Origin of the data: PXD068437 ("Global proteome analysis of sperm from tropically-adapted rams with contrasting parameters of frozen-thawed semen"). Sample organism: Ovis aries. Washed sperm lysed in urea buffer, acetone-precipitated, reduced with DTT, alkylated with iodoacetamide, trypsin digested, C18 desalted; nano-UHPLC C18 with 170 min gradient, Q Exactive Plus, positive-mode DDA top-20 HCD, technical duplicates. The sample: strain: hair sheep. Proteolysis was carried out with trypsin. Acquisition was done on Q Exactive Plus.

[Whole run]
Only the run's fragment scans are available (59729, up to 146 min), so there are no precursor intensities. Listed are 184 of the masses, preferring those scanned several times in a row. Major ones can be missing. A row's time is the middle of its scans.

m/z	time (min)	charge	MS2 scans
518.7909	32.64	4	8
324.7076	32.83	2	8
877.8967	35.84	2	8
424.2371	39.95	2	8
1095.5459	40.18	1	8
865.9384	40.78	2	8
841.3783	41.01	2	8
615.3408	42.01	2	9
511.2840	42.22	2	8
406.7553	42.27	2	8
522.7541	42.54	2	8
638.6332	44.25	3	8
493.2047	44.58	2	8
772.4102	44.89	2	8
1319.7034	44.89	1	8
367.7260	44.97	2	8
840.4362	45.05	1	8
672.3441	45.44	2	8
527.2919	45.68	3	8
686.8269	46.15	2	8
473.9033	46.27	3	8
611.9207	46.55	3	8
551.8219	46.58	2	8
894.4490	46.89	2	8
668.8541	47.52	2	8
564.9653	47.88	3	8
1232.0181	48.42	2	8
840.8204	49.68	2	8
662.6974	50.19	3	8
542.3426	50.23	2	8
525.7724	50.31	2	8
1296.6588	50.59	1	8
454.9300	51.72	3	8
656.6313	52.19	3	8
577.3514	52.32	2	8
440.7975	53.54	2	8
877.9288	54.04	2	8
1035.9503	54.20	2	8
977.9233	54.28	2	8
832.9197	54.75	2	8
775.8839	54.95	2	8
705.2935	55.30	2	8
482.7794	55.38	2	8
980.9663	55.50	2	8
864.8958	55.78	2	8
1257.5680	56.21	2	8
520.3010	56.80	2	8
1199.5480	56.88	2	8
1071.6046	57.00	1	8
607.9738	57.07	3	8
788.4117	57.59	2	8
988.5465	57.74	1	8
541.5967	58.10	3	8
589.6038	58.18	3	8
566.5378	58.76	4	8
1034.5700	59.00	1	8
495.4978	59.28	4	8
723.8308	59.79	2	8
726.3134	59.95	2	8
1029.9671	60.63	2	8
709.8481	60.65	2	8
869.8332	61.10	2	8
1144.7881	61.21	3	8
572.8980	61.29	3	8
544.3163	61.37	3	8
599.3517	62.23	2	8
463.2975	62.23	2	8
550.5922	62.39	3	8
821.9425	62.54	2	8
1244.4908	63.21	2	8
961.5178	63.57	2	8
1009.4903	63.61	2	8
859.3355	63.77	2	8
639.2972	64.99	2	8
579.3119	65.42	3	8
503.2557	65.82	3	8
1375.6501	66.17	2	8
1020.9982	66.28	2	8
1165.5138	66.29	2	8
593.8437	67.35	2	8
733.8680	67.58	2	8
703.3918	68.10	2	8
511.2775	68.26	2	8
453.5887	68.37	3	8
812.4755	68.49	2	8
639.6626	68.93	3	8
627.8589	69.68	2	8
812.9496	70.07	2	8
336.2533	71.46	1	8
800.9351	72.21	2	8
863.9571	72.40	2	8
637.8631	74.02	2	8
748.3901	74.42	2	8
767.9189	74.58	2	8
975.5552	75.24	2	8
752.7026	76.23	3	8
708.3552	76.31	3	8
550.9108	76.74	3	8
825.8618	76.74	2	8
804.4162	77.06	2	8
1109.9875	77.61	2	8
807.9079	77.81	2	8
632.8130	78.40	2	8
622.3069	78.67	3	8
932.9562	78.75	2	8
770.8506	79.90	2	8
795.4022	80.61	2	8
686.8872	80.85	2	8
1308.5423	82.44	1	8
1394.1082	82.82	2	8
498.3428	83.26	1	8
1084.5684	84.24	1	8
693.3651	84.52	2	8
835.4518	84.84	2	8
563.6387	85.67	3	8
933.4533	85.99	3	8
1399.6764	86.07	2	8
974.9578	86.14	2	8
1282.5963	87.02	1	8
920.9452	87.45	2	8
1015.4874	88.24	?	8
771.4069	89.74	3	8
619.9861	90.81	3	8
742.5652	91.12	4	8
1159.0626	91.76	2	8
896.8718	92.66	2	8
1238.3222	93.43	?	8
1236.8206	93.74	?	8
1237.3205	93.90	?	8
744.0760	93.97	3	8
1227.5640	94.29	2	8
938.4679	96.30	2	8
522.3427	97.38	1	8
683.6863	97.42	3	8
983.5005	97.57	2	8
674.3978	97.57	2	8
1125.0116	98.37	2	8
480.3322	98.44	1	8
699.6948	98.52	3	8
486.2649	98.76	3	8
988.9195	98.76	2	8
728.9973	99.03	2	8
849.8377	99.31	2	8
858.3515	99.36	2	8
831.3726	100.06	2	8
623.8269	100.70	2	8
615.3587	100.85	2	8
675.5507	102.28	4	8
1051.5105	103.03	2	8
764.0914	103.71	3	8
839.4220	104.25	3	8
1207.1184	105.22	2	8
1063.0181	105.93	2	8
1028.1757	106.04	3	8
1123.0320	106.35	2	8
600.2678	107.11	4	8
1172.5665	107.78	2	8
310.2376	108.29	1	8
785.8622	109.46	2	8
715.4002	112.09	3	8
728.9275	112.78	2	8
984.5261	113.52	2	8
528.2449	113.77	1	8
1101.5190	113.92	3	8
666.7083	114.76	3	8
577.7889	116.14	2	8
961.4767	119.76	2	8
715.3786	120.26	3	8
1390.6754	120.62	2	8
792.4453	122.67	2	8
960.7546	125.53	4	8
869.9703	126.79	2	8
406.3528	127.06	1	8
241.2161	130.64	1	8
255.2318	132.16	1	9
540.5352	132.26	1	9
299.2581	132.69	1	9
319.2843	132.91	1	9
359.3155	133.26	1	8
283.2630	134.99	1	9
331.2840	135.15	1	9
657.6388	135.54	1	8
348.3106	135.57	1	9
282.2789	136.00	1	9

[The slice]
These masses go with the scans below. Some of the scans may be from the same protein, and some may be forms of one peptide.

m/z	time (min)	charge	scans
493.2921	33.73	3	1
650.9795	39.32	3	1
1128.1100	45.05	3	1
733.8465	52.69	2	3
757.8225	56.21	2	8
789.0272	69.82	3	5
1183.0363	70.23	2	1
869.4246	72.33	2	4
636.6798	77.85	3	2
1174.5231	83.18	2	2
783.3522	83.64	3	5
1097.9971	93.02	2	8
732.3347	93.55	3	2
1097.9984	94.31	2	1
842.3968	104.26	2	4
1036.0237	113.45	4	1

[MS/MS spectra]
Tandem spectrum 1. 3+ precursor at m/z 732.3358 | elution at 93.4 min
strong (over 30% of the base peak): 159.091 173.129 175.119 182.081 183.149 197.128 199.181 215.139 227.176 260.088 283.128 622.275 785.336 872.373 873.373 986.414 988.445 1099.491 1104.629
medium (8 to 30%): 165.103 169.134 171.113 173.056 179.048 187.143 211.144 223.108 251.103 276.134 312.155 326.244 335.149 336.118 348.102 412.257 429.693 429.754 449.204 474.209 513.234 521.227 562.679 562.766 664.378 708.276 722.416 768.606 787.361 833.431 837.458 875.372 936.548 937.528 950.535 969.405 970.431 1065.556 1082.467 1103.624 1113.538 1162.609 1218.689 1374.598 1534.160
Matched peaks: 175.119 [y1]; 335.149 [y2]; 521.227 [y3]; 622.275 [y4]; 785.336 [y5]; 872.373 [y6]; 986.414 [y7]; 1099.491 [y8]; 173.056 [b2]; 260.088 [b3]; 708.276 [b7]; 1082.467 [y8-NH3]; 336.118 [internal DYG]; 449.204 [internal IDYG]; 159.091 [imm. W]; 873.373 [y6 isotope]
Best match: DGSIDYGIFQINSYTWC(+57.02)R (confidence 0.99)

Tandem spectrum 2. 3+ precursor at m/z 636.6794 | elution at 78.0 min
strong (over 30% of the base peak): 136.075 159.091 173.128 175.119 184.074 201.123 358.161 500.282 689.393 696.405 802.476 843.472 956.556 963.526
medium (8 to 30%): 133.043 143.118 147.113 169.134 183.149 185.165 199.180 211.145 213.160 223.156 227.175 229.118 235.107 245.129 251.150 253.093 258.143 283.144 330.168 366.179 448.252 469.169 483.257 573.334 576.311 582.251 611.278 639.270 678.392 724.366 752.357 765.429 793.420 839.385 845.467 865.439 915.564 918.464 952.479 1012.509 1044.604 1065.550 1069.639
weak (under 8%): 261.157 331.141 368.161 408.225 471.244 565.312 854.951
Matched peaks: 175.119 [y1]; 500.282 [y4]; 696.405 [y6]; 843.472 [y7]; 956.556 [y8]; 1069.639 [y9]; 201.123 [b2]; 258.143 [b3]; 839.385 [b8]; 952.479 [b9]; 1065.550 [b10]; 483.257 [y4-NH3]; 678.392 [y6-H2O]; 173.128 [a2]; 330.168 [internal LTD]; 366.179 [internal DHI]; 469.169 [internal TDDH]
Best match: SLGLTDDHIIFPVPIDR (confidence 0.99)

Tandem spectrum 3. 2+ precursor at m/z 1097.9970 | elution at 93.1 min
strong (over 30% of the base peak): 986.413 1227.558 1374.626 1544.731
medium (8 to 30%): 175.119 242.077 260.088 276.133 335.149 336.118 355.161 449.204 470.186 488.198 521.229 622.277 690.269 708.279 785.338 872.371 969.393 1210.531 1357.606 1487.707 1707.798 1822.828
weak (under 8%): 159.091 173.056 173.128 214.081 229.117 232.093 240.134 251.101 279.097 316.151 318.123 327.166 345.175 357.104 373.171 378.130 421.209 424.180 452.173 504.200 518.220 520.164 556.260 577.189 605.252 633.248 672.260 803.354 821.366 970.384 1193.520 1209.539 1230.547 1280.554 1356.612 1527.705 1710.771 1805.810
Same neutral mass as scan 1, in a different charge state and at about the same time. Recurring here: scan 1's b7, y1, y2, y3, y4, y5, y6 and y7.
Matched peaks: 175.119 [y1]; 335.149 [y2]; 521.229 [y3]; 622.277 [y4]; 785.338 [y5]; 872.371 [y6]; 986.413 [y7]; 1227.558 [y9]; 1374.626 [y10]; 1487.707 [y11]; 1544.731 [y12]; 1707.798 [y13]; 1822.828 [y14]; 173.056 [b2]; 260.088 [b3]; 373.171 [b4]; 488.198 [b5]; 708.279 [b7]; 821.366 [b8]; 318.123 [y2-NH3]; 504.200 [y3-NH3]; 605.252 [y4-NH3]; 969.393 [y7-NH3]; 1209.539 [y9-H2O]; 1210.531 [y9-NH3]; 1356.612 [y10-H2O]; 1357.606 [y10-NH3]; 1527.705 [y12-NH3]; 242.077 [b3-H2O]; 355.161 [b4-H2O]; 470.186 [b5-H2O]; 633.248 [b6-H2O]; 690.269 [b7-H2O]; 803.354 [b8-H2O]; 232.093 [a3]; 345.175 [a4]; 229.117 [internal ID]; 251.101 [internal SY]; 276.133 [internal FQ]; 279.097 [internal DY]; 316.151 [internal SID]; 336.118 [internal DYG]; 449.204 [internal IDYG]; 159.091 [imm. W]
Best match: DGSIDYGIFQINSYTWC(+57.02)R (confidence 0.99)

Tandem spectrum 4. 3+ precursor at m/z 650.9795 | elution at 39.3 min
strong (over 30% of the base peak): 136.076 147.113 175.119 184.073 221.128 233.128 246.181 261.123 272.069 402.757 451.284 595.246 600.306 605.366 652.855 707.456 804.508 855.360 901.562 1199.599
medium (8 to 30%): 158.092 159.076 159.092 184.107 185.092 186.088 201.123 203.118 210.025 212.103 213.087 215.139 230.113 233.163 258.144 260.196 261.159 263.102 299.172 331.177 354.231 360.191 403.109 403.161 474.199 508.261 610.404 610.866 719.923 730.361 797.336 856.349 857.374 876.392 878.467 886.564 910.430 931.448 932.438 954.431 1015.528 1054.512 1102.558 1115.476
Matched peaks: 147.113 [y1]; 246.181 [y2]; 605.366 [y5]; 878.467 [y8]; 1015.528 [y9]; 508.261 [y9++]; 1102.558 [y10]; 1199.599 [y11]; 600.306 [y11++]; 730.361 [y13++]; 230.113 [b3]; 931.448 [y17-H2O++]; 212.103 [b3-H2O]; 474.199 [b5-H2O]; 360.191 [internal PYV]; 595.246 [internal PSHSAD]; 136.076 [imm. Y]
Best match: AGTFDPYPSHSADPYVVK (confidence 0.99)

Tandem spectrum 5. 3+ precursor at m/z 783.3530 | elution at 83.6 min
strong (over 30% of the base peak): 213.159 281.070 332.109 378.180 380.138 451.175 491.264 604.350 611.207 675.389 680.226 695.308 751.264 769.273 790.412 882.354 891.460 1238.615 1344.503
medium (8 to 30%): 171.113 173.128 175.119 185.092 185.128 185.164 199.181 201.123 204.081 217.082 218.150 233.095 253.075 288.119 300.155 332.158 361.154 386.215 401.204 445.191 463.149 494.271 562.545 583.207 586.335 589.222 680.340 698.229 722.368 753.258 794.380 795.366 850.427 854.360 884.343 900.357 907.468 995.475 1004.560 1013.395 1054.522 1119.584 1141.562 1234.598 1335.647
Matched peaks: 218.150 [y2]; 378.180 [y3]; 491.264 [y4]; 604.350 [y5]; 675.389 [y6]; 790.412 [y7]; 891.460 [y8]; 1234.598 [y11]; 1335.647 [y12]; 281.070 [b2]; 380.138 [b3]; 451.175 [b4]; 611.207 [b5]; 769.273 [b7]; 882.354 [b8]; 1013.395 [b9]; 1344.503 [b12]; 201.123 [y2-NH3]; 361.154 [y3-NH3]; 680.226 [b6-H2O]; 751.264 [b7-H2O]; 253.075 [a2]; 583.207 [a5]; 854.360 [a8]; 171.113 [internal VA]; 185.128 [internal AL]; 217.082 [internal TD]; 233.095 [internal MT]; 288.119 [internal TDA]; 300.155 [internal DAI]; 332.109 [internal TDD]; 401.204 [internal LTDA]; 445.191 [internal TDDL]; 463.149 [internal MTDD]
Best match: C(+39.99)HVAC(+57.02)SALMTDDLTDAIIC(+57.02)AK (confidence 0.75)

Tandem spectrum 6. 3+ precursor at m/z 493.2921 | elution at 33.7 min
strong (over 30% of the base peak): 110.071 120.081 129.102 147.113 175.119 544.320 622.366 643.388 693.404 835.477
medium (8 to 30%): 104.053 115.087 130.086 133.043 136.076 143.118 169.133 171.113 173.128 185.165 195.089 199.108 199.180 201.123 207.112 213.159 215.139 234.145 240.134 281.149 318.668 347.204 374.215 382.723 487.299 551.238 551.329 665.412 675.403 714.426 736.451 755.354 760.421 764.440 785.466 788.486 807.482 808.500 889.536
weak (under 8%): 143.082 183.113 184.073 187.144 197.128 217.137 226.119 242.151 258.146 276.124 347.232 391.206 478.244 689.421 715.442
Matched peaks: 175.119 [y1]; 374.215 [y3]; 487.299 [y4]; 544.320 [y5]; 643.388 [y6]; 714.426 [y7]; 785.466 [y8]; 551.329 [b5]; 622.366 [b6]; 693.404 [b7]; 347.204 [b7++]; 764.440 [b8]; 382.723 [b8++]; 835.477 [b9]; 665.412 [a7]; 736.451 [a8]; 807.482 [a9]; 242.151 [internal VAA]
Best match: TRPPVAAAAVGLAQR (confidence 0.99)

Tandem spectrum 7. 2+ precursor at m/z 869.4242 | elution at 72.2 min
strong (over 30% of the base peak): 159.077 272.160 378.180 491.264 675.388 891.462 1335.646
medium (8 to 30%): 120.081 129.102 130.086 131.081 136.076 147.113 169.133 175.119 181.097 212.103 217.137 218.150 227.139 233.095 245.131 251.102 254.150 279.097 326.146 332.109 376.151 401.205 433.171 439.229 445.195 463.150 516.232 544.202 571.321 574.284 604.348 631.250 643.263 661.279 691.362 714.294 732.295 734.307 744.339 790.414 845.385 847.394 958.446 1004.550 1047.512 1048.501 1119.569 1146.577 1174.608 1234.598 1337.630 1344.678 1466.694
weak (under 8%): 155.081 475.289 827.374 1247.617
Matched peaks: 147.113 [y1]; 218.150 [y2]; 378.180 [y3]; 491.264 [y4]; 604.348 [y5]; 675.388 [y6]; 790.414 [y7]; 891.462 [y8]; 1004.550 [y9]; 1119.569 [y10]; 1234.598 [y11]; 1335.646 [y12]; 1466.694 [y13]; 159.077 [b2]; 272.160 [b3]; 734.307 [b7]; 847.394 [b8]; 129.102 [y1-H2O]; 130.086 [y1-NH3]; 254.150 [b3-H2O]; 131.081 [a2]; 217.137 [internal LM-CO]; 233.095 [internal MT]; 245.131 [internal LM]; 332.109 [internal TDD]; 401.205 [internal LTDA]; 445.195 [internal TDDL]; 463.150 [internal MTDD]
Best match: SALMTDDLTDAIIC(+57.02)AK (confidence 0.99)

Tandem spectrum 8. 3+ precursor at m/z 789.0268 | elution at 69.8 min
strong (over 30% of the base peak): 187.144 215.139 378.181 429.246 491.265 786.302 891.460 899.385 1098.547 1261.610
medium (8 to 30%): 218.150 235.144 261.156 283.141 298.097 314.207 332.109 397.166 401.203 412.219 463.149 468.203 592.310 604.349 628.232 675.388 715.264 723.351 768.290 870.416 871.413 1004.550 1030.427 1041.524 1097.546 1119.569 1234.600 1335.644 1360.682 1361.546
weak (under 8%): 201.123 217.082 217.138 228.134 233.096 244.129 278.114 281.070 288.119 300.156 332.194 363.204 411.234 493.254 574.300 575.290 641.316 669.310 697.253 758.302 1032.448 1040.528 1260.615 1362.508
Relative to scan 7, the neutral mass is about 627.22 Da heavier. Shared peaks include scan 7's y4, y5, y6, y8, y9, y10, y11 and y12. Moved by the same mass: that scan's b2 to 786.302 (b7 here), b3 to 899.385 (b8 here).
Matched peaks: 218.150 [y2]; 378.181 [y3]; 491.265 [y4]; 604.349 [y5]; 675.388 [y6]; 891.460 [y8]; 1004.550 [y9]; 1119.569 [y10]; 1234.600 [y11]; 1335.644 [y12]; 298.097 [b2]; 397.166 [b3]; 468.203 [b4]; 628.232 [b5]; 715.264 [b6]; 786.302 [b7]; 899.385 [b8]; 1030.427 [b9]; 201.123 [y2-NH3]; 697.253 [b6-H2O]; 768.290 [b7-H2O]; 288.119 [internal TDA]; 300.156 [internal DAI]; 332.109 [internal TDD]; 401.203 [internal LTDA]; 463.149 [internal MTDD]
Best match: C(+57.02)HVAC(+57.02)SALMTDDLTDAIIC(+57.02)AK (confidence 0.99)

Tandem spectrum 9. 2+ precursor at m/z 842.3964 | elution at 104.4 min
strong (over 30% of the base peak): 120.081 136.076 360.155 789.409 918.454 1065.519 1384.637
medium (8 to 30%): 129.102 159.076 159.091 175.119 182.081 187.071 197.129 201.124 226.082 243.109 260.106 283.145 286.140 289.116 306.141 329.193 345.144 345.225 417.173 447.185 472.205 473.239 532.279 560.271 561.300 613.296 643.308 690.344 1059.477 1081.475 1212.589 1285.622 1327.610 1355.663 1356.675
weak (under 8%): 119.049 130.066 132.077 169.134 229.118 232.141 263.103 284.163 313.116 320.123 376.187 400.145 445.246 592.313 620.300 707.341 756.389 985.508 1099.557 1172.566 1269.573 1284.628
Matched peaks: 175.119 [y1]; 232.141 [y2]; 345.225 [y3]; 561.300 [y5]; 690.344 [y6]; 789.409 [y7]; 918.454 [y8]; 1065.519 [y9]; 1212.589 [y10]; 1327.610 [y11]; 1384.637 [y12]; 187.071 [b2]; 472.205 [b5]; 159.076 [a2]; 286.140 [internal LGD]; 320.123 [internal GDF]; 376.187 [internal FEV]; 120.081 [imm. F]
Best match: DALGDFFEVESELGR (confidence 0.99)

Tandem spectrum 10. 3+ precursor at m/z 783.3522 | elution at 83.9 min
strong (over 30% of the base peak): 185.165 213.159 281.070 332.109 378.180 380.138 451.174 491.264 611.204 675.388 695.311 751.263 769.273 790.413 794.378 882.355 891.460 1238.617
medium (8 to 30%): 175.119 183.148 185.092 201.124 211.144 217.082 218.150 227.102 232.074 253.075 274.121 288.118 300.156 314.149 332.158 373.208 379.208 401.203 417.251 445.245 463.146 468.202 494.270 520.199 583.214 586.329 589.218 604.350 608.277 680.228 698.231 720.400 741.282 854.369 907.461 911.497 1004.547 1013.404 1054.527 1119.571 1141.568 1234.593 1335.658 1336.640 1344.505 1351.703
Relative to scan 8, the neutral mass is about 17.02 Da lighter. Recurring here: that scan's y4, y5, y6, y8, y9, y10, y11 and y12. Moved by the same mass: scan 8's b2 to 281.070, b3 to 380.138, b4 to 451.174, b5 to 611.204, b6 to 698.231.
Matched peaks: 218.150 [y2]; 378.180 [y3]; 491.264 [y4]; 604.350 [y5]; 675.388 [y6]; 790.413 [y7]; 891.460 [y8]; 1004.547 [y9]; 1119.571 [y10]; 1234.593 [y11]; 1335.658 [y12]; 281.070 [b2]; 380.138 [b3]; 451.174 [b4]; 611.204 [b5]; 698.231 [b6]; 769.273 [b7]; 882.355 [b8]; 1013.404 [b9]; 1344.505 [b12]; 201.124 [y2-NH3]; 494.270 [y9-NH3++]; 680.228 [b6-H2O]; 751.263 [b7-H2O]; 253.075 [a2]; 583.214 [a5]; 741.282 [a7]; 854.369 [a8]; 217.082 [internal TD]; 232.074 [internal AC(+57.02)]; 274.121 [internal IC(+57.02)]; 288.118 [internal TDA]; 300.156 [internal DAI]; 332.109 [internal TDD]; 401.203 [internal LTDA]; 463.146 [internal MTDD]; 468.202 [internal HVAC(+57.02)]
Best match: C(+39.99)HVAC(+57.02)SALMTDDLTDAIIC(+57.02)AK (confidence 0.75)

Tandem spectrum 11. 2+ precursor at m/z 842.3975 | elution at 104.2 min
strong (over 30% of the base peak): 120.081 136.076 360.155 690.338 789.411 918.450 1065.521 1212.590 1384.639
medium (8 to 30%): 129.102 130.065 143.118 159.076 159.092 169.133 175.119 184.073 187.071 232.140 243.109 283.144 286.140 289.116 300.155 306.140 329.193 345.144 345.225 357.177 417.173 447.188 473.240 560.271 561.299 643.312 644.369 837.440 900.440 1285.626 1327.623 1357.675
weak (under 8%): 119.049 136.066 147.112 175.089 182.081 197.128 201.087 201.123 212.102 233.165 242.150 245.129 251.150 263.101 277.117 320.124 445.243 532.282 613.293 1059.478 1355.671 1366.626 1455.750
The same precursor as scan 9 and at about the same time. Shared peaks include that scan's y5, y6, y7, y8, y9, y10, y11 and y12.
Matched peaks: 175.119 [y1]; 232.140 [y2]; 345.225 [y3]; 561.299 [y5]; 690.338 [y6]; 789.411 [y7]; 918.450 [y8]; 1065.521 [y9]; 1212.590 [y10]; 1327.623 [y11]; 1384.639 [y12]; 187.071 [b2]; 300.155 [b3]; 357.177 [b4]; 900.440 [y8-H2O]; 1366.626 [y12-H2O]; 159.076 [a2]; 242.150 [internal ALG]; 263.101 [internal DF]; 277.117 [internal FE]; 286.140 [internal LGD]; 320.124 [internal GDF]; 120.081 [imm. F]
Best match: DALGDFFEVESELGR (confidence 0.99)

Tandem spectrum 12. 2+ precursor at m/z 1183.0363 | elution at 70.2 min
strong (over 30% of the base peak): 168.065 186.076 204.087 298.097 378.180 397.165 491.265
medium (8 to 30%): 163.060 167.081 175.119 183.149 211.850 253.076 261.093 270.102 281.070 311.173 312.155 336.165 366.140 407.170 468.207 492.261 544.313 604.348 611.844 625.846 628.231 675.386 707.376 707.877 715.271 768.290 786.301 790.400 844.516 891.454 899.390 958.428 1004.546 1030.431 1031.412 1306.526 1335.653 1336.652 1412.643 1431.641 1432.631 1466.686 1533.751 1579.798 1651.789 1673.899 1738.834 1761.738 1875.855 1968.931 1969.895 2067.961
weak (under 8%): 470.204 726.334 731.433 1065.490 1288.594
The same neutral mass as scan 8, at another charge and at about the same time. Recurring here: that scan's b9, y3, y4, y5, y6, y8, y9 and y12.
Matched peaks: 378.180 [y3]; 491.265 [y4]; 604.348 [y5]; 675.386 [y6]; 790.400 [y7]; 891.454 [y8]; 1004.546 [y9]; 1335.653 [y12]; 1466.686 [y13]; 1579.798 [y14]; 1968.931 [y18]; 2067.961 [y19]; 298.097 [b2]; 397.165 [b3]; 468.207 [b4]; 628.231 [b5]; 715.271 [b6]; 786.301 [b7]; 899.390 [b8]; 1030.431 [b9]; 1761.738 [b16]; 768.290 [b7-H2O]; 1969.895 [b18-H2O]; 270.102 [a2]; 1336.652 [y12 isotope]
Best match: C(+57.02)HVAC(+57.02)SALMTDDLTDAIIC(+57.02)AK (confidence 0.99)

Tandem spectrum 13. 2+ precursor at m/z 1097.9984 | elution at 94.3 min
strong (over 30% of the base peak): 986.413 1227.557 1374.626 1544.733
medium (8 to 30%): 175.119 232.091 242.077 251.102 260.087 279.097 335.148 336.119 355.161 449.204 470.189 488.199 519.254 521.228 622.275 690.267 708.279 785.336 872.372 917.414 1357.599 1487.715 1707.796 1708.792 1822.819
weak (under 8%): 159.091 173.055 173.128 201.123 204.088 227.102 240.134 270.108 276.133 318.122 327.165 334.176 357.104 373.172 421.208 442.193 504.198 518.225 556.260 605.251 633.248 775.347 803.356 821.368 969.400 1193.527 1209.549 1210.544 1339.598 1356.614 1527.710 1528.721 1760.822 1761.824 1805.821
Same precursor as scan 3. Recurring here: scan 3's y6, y7, y9, y10, y11, y12, y13 and y14.
Matched peaks: 175.119 [y1]; 335.148 [y2]; 521.228 [y3]; 622.275 [y4]; 785.336 [y5]; 872.372 [y6]; 986.413 [y7]; 1227.557 [y9]; 1374.626 [y10]; 1487.715 [y11]; 1544.733 [y12]; 1707.796 [y13]; 1822.819 [y14]; 173.055 [b2]; 260.087 [b3]; 373.172 [b4]; 488.199 [b5]; 708.279 [b7]; 821.368 [b8]; 318.122 [y2-NH3]; 504.198 [y3-NH3]; 605.251 [y4-NH3]; 1209.549 [y9-H2O]; 1356.614 [y10-H2O]; 1357.599 [y10-NH3]; 1527.710 [y12-NH3]; 242.077 [b3-H2O]; 355.161 [b4-H2O]; 470.189 [b5-H2O]; 633.248 [b6-H2O]; 690.267 [b7-H2O]; 803.356 [b8-H2O]; 232.091 [a3]; 173.128 [internal SI-CO]; 201.123 [internal SI]; 251.102 [internal SY]; 276.133 [internal FQ]; 279.097 [internal DY]; 334.176 [internal YGI]; 336.119 [internal DYG]; 449.204 [internal IDYG]; 159.091 [imm. W]; 1528.721 [y12-NH3 isotope]; 1708.792 [y13 isotope]
Best match: DGSIDYGIFQINSYTWC(+57.02)R (confidence 0.99)

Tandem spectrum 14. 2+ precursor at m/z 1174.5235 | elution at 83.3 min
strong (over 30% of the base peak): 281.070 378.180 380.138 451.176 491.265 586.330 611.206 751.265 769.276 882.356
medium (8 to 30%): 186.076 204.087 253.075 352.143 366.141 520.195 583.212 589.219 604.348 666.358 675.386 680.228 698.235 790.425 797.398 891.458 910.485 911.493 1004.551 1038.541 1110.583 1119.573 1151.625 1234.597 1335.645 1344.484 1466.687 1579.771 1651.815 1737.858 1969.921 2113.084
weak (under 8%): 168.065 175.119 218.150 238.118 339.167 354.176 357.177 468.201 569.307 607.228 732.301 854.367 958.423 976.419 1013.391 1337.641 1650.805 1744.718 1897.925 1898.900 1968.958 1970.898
Compared with scan 12, this peptide measures about 17.03 Da lighter. Recurring here: that scan's y4, y5, y6, y8, y9, y12, y13 and y14. Moved by the same mass: scan 12's b2 to 281.070, b3 to 380.138, b4 to 451.176, b5 to 611.206, b6 to 698.235.
Matched peaks: 218.150 [y2]; 378.180 [y3]; 491.265 [y4]; 604.348 [y5]; 675.386 [y6]; 891.458 [y8]; 1004.551 [y9]; 1119.573 [y10]; 1234.597 [y11]; 1335.645 [y12]; 1466.687 [y13]; 1579.771 [y14]; 1650.805 [y15]; 281.070 [b2]; 380.138 [b3]; 451.176 [b4]; 611.206 [b5]; 698.235 [b6]; 769.276 [b7]; 882.356 [b8]; 1013.391 [b9]; 680.228 [b6-H2O]; 751.265 [b7-H2O]; 253.075 [a2]; 352.143 [a3]; 583.212 [a5]; 854.367 [a8]; 468.201 [internal HVAC(+57.02)]; 1651.815 [y15 isotope]
Best match: C(+39.99)HVAC(+57.02)SALMTDDLTDAIIC(+57.02)AK (confidence 0.75)

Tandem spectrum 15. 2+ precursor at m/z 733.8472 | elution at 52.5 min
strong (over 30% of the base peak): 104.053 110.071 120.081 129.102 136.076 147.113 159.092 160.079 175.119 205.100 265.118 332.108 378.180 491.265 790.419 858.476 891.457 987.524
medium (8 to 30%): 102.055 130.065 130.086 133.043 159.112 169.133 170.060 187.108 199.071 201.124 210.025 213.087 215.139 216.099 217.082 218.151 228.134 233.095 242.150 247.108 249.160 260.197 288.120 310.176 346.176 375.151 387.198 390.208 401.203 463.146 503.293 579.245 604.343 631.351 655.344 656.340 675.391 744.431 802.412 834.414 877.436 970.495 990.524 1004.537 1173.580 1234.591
Compared with scan 7, the neutral mass is about 271.15 Da lighter. Recurring here: that scan's y3, y4, y5, y6, y7, y8, y9 and y11. Moved by the same mass: scan 7's b7 to 463.146 (b4 here).
Matched peaks: 147.113 [y1]; 218.151 [y2]; 378.180 [y3]; 491.265 [y4]; 604.343 [y5]; 675.391 [y6]; 790.419 [y7]; 891.457 [y8]; 1004.537 [y9]; 1234.591 [y11]; 233.095 [b2]; 463.146 [b4]; 129.102 [y1-H2O]; 130.086 [y1-NH3]; 201.124 [y2-NH3]; 387.198 [y7-NH3++]; 987.524 [y9-NH3]; 205.100 [a2]; 288.120 [internal TDA]; 332.108 [internal TDD]; 401.203 [internal LTDA]; 104.053 [imm. M]; 133.043 [imm. C(cam)]
Best match: MTDDLTDAIIC(+57.02)AK (confidence 0.99)

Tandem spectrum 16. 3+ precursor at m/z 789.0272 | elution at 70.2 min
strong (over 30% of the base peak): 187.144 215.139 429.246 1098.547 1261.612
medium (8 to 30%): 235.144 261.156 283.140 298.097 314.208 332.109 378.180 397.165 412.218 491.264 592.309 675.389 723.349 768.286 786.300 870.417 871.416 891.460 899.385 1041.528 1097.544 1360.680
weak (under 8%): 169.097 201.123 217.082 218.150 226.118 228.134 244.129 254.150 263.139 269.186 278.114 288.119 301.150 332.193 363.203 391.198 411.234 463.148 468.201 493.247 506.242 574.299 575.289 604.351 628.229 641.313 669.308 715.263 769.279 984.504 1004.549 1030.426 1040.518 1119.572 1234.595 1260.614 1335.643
The same precursor as scan 8 and at about the same time. Recurring here: that scan's y4, y5, y6, y8, y9, y10, y11 and y12.
Matched peaks: 218.150 [y2]; 378.180 [y3]; 491.264 [y4]; 604.351 [y5]; 675.389 [y6]; 891.460 [y8]; 1004.549 [y9]; 1119.572 [y10]; 1234.595 [y11]; 1335.643 [y12]; 298.097 [b2]; 397.165 [b3]; 468.201 [b4]; 628.229 [b5]; 715.263 [b6]; 786.300 [b7]; 899.385 [b8]; 1030.426 [b9]; 201.123 [y2-NH3]; 768.286 [b7-H2O]; 288.119 [internal TDA]; 332.109 [internal TDD]; 463.148 [internal MTDD]
Best match: C(+57.02)HVAC(+57.02)SALMTDDLTDAIIC(+57.02)AK (confidence 0.99)

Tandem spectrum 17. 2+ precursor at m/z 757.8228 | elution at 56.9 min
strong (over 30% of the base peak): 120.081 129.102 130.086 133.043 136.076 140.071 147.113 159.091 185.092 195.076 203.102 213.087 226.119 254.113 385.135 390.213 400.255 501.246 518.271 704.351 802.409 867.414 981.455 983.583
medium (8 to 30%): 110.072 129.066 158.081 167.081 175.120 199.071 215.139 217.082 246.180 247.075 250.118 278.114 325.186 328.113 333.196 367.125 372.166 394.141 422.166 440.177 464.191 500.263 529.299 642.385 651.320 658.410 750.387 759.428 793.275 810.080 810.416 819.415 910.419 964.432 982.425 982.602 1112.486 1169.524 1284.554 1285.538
Matched peaks: 147.113 [y1]; 333.196 [y2]; 390.213 [y3]; 518.271 [y4]; 704.351 [y5]; 867.414 [y6]; 981.455 [y7]; 1112.486 [y8]; 1169.524 [y9]; 1284.554 [y10]; 129.102 [y1-H2O]; 130.086 [y1-NH3]; 500.263 [y4-H2O]; 501.246 [y4-NH3]; 964.432 [y7-NH3]; 213.087 [b2-H2O]; 328.113 [b3-H2O]; 385.135 [b4-H2O]; 793.275 [b7-H2O]; 203.102 [a2]; 199.071 [internal TD-H2O]; 217.082 [internal TD]; 250.118 [internal NY-CO]; 278.114 [internal NY]; 372.166 [internal WQG]; 464.191 [internal NYW]; 136.076 [imm. Y]; 159.091 [imm. W]
Best match: ETDGMNYWQGWK (confidence 0.99)

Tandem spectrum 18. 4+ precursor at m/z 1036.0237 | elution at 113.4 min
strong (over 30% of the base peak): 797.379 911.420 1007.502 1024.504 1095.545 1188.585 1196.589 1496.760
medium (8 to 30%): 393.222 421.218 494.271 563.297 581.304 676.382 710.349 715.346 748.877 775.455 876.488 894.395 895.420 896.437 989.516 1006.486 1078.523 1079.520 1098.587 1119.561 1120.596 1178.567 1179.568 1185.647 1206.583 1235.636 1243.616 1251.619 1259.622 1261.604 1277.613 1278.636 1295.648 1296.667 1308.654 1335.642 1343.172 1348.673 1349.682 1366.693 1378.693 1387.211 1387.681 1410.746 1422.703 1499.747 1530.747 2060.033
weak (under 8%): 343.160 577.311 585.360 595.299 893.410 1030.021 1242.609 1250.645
Matched peaks: no assignments
Best match: no reliable match
Several fragments fit a peptide of similar m/z: AALPSHVVTMLDNFPTNLHPMSQLSAAVTALNSESTFAR, charge 4, m/z 1035.52; its peaks: 393.222 [y3]; 494.271 [y4]; 577.311 [b6]; 581.304 [y5]; 676.382 [b7]; 710.349 [y6]; 797.379 [y7]; 876.488 [b9]; 911.420 [y8]; 1024.504 [y9]; 1095.545 [y10]; 1196.589 [y11]; 1349.682 [b13]; 1366.693 [y13]; 1496.760 [b14]

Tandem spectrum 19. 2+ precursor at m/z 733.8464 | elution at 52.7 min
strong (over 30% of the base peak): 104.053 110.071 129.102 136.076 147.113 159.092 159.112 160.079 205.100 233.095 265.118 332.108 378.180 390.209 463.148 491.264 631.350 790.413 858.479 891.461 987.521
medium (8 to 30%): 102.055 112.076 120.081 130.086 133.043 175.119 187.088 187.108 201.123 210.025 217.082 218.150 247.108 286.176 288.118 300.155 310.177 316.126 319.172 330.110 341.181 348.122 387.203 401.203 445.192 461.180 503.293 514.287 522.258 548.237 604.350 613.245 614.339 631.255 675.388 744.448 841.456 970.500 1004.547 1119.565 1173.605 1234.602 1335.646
Same precursor as scan 15 and at about the same time. Shared peaks include that scan's y3, y4, y5, y6, y7, y8, y9 and y11.
Matched peaks: 147.113 [y1]; 218.150 [y2]; 378.180 [y3]; 491.264 [y4]; 604.350 [y5]; 675.388 [y6]; 790.413 [y7]; 891.461 [y8]; 1004.547 [y9]; 1119.565 [y10]; 1234.602 [y11]; 1335.646 [y12]; 233.095 [b2]; 348.122 [b3]; 463.148 [b4]; 129.102 [y1-H2O]; 130.086 [y1-NH3]; 201.123 [y2-NH3]; 987.521 [y9-NH3]; 330.110 [b3-H2O]; 205.100 [a2]; 217.082 [internal TD]; 288.118 [internal TDA]; 300.155 [internal DAI]; 332.108 [internal TDD]; 387.203 [internal IIC(+57.02)]; 401.203 [internal LTDA]; 445.192 [internal TDDL]; 104.053 [imm. M]; 133.043 [imm. C(cam)]
Best match: MTDDLTDAIIC(+57.02)AK (confidence 0.99)

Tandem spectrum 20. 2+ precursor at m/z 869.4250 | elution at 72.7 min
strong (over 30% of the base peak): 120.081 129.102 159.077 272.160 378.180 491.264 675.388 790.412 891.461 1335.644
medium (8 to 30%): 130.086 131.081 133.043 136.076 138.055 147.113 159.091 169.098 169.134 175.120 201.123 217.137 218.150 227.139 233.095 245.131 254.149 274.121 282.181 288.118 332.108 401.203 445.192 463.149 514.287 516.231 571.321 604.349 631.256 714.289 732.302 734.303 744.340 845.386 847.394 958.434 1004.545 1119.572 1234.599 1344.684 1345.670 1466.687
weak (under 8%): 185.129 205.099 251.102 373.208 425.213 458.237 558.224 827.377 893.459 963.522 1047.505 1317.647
The same precursor as scan 7 and at about the same time. The peaks in common include that scan's y6, y7, y8, y9, y10, y11, y12 and y13.
Matched peaks: 147.113 [y1]; 218.150 [y2]; 378.180 [y3]; 491.264 [y4]; 604.349 [y5]; 675.388 [y6]; 790.412 [y7]; 891.461 [y8]; 1004.545 [y9]; 1119.572 [y10]; 1234.599 [y11]; 1335.644 [y12]; 1466.687 [y13]; 159.077 [b2]; 272.160 [b3]; 734.303 [b7]; 847.394 [b8]; 129.102 [y1-H2O]; 130.086 [y1-NH3]; 201.123 [y2-NH3]; 1317.647 [y12-H2O]; 254.149 [b3-H2O]; 131.081 [a2]; 185.129 [internal AL]; 205.099 [internal MT-CO]; 217.137 [internal LM-CO]; 233.095 [internal MT]; 245.131 [internal LM]; 274.121 [internal IC(+57.02)]; 288.118 [internal TDA]; 332.108 [internal TDD]; 401.203 [internal LTDA]; 445.192 [internal TDDL]; 463.149 [internal MTDD]; 133.043 [imm. C(cam)]
Best match: SALMTDDLTDAIIC(+57.02)AK (confidence 0.99)

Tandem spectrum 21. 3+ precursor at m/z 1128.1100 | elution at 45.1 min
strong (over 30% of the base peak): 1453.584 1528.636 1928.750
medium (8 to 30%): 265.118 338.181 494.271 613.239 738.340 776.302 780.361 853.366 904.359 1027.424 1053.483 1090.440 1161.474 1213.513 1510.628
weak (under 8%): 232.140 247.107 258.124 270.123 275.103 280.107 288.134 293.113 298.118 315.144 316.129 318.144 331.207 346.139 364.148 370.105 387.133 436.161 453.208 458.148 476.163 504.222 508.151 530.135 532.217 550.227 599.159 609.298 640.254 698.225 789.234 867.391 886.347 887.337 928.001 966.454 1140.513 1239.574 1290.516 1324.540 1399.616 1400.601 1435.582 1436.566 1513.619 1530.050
Matched peaks: no assignments
Best match: unidentified

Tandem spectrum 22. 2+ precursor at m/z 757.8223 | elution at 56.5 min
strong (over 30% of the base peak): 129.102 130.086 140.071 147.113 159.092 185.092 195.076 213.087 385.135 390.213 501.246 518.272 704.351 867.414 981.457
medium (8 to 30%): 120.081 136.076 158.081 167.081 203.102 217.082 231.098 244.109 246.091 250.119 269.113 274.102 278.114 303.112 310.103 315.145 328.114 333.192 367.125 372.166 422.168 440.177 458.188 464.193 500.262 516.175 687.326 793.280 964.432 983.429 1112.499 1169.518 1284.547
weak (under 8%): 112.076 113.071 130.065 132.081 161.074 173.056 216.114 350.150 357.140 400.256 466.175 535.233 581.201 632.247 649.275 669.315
Same precursor as scan 17 and at about the same time. Recurring here: that scan's y3, y4, y5, y6, y7, y8, y9 and y10.
Matched peaks: 147.113 [y1]; 333.192 [y2]; 390.213 [y3]; 518.272 [y4]; 704.351 [y5]; 867.414 [y6]; 981.457 [y7]; 1112.499 [y8]; 1169.518 [y9]; 1284.547 [y10]; 231.098 [b2]; 129.102 [y1-H2O]; 130.086 [y1-NH3]; 500.262 [y4-H2O]; 501.246 [y4-NH3]; 687.326 [y5-NH3]; 964.432 [y7-NH3]; 213.087 [b2-H2O]; 328.114 [b3-H2O]; 385.135 [b4-H2O]; 516.175 [b5-H2O]; 793.280 [b7-H2O]; 203.102 [a2]; 173.056 [internal DG]; 216.114 [internal GW-CO]; 217.082 [internal TD]; 244.109 [internal GW]; 246.091 [internal MN]; 250.119 [internal NY-CO]; 274.102 [internal TDG]; 278.114 [internal NY]; 303.112 [internal GMN]; 315.145 [internal WQ]; 350.150 [internal YW]; 372.166 [internal WQG]; 464.193 [internal NYW]; 466.175 [internal GMNY]; 535.233 [internal YWQG]; 136.076 [imm. Y]; 159.092 [imm. W]
Best match: ETDGMNYWQGWK (confidence 0.99)

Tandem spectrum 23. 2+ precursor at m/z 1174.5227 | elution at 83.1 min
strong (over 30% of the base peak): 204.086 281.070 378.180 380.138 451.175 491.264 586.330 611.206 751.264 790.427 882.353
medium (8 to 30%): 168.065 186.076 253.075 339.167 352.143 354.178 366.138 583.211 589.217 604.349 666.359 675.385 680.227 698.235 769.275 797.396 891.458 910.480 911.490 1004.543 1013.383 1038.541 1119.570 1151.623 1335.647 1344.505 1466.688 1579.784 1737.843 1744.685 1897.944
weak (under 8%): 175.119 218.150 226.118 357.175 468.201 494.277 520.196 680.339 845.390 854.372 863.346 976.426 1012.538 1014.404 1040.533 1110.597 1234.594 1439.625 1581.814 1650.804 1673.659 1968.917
Relative to scan 12, the neutral mass is about 17.03 Da lighter. Recurring here: scan 12's y5, y6, y8, y9, y12, y13, y14 and y18. Shifted by that mass: scan 12's b2 to 281.070, b3 to 380.138, b4 to 451.175, b5 to 611.206, b6 to 698.235.
Matched peaks: 218.150 [y2]; 378.180 [y3]; 491.264 [y4]; 604.349 [y5]; 675.385 [y6]; 891.458 [y8]; 1004.543 [y9]; 1119.570 [y10]; 1234.594 [y11]; 1335.647 [y12]; 1466.688 [y13]; 1579.784 [y14]; 1650.804 [y15]; 1737.843 [y16]; 1968.917 [y18]; 281.070 [b2]; 380.138 [b3]; 451.175 [b4]; 611.206 [b5]; 698.235 [b6]; 769.275 [b7]; 882.353 [b8]; 1344.505 [b12]; 1673.659 [b15]; 1744.685 [b16]; 680.227 [b6-H2O]; 751.264 [b7-H2O]; 253.075 [a2]; 352.143 [a3]; 583.211 [a5]; 468.201 [internal HVAC(+57.02)]
Best match: C(+39.99)HVAC(+57.02)SALMTDDLTDAIIC(+57.02)AK (confidence 0.75)

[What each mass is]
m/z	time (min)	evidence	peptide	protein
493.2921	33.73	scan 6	TRPPVAAAAVGLAQR	Medium-chain specific acyl-CoA dehydrogenase, mitochondrial (A0A836AI44)
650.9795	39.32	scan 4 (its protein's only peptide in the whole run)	AGTFDPYPSHSADPYVVK	Cilia-and flagella-associated protein 96 (A0A6P3ERJ9) (rests on one peptide)
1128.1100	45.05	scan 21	unknown	-
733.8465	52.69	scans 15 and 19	MTDDLTDAIIC(+57.02)AK	Uncharacterized protein (A0AC11C732)
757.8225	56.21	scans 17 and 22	ETDGMNYWQGWK	Uncharacterized protein (A0AC11C732)
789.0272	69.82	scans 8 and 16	C(+57.02)HVAC(+57.02)SALMTDDLTDAIIC(+57.02)AK	Uncharacterized protein (A0AC11C732)
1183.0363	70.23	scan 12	C(+57.02)HVAC(+57.02)SALMTDDLTDAIIC(+57.02)AK	Uncharacterized protein (A0AC11C732)
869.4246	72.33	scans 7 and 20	SALMTDDLTDAIIC(+57.02)AK	Uncharacterized protein (A0AC11C732)
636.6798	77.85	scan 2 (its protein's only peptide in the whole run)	SLGLTDDHIIFPVPIDR	Lipocalin/cytosolic fatty-acid binding domain-containing protein (A0A836D394) (rests on one peptide)
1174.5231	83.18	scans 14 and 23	C(+39.99)HVAC(+57.02)SALMTDDLTDAIIC(+57.02)AK (uncertain)	Uncharacterized protein (A0AC11C732), if the peptide is right
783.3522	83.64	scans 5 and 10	C(+39.99)HVAC(+57.02)SALMTDDLTDAIIC(+57.02)AK (uncertain)	Uncharacterized protein (A0AC11C732), if the peptide is right
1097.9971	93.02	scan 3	DGSIDYGIFQINSYTWC(+57.02)R	Uncharacterized protein (A0AC11C732)
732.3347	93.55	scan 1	DGSIDYGIFQINSYTWC(+57.02)R	Uncharacterized protein (A0AC11C732)
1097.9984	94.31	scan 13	DGSIDYGIFQINSYTWC(+57.02)R	Uncharacterized protein (A0AC11C732)
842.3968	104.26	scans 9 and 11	DALGDFFEVESELGR	CAMK4
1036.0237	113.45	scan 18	unknown	-

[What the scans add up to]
- Scans 1, 3, 7, 8, 12, 13, 15, 16, 17, 19, 20 and 22: 5 peptides of Uncharacterized protein (LOC101117350, A0AC11C732). These scans cover residues 67-84, 94-114 and 119-130 of its 148 residues. Scans 5, 10, 14 and 23 may belong here too.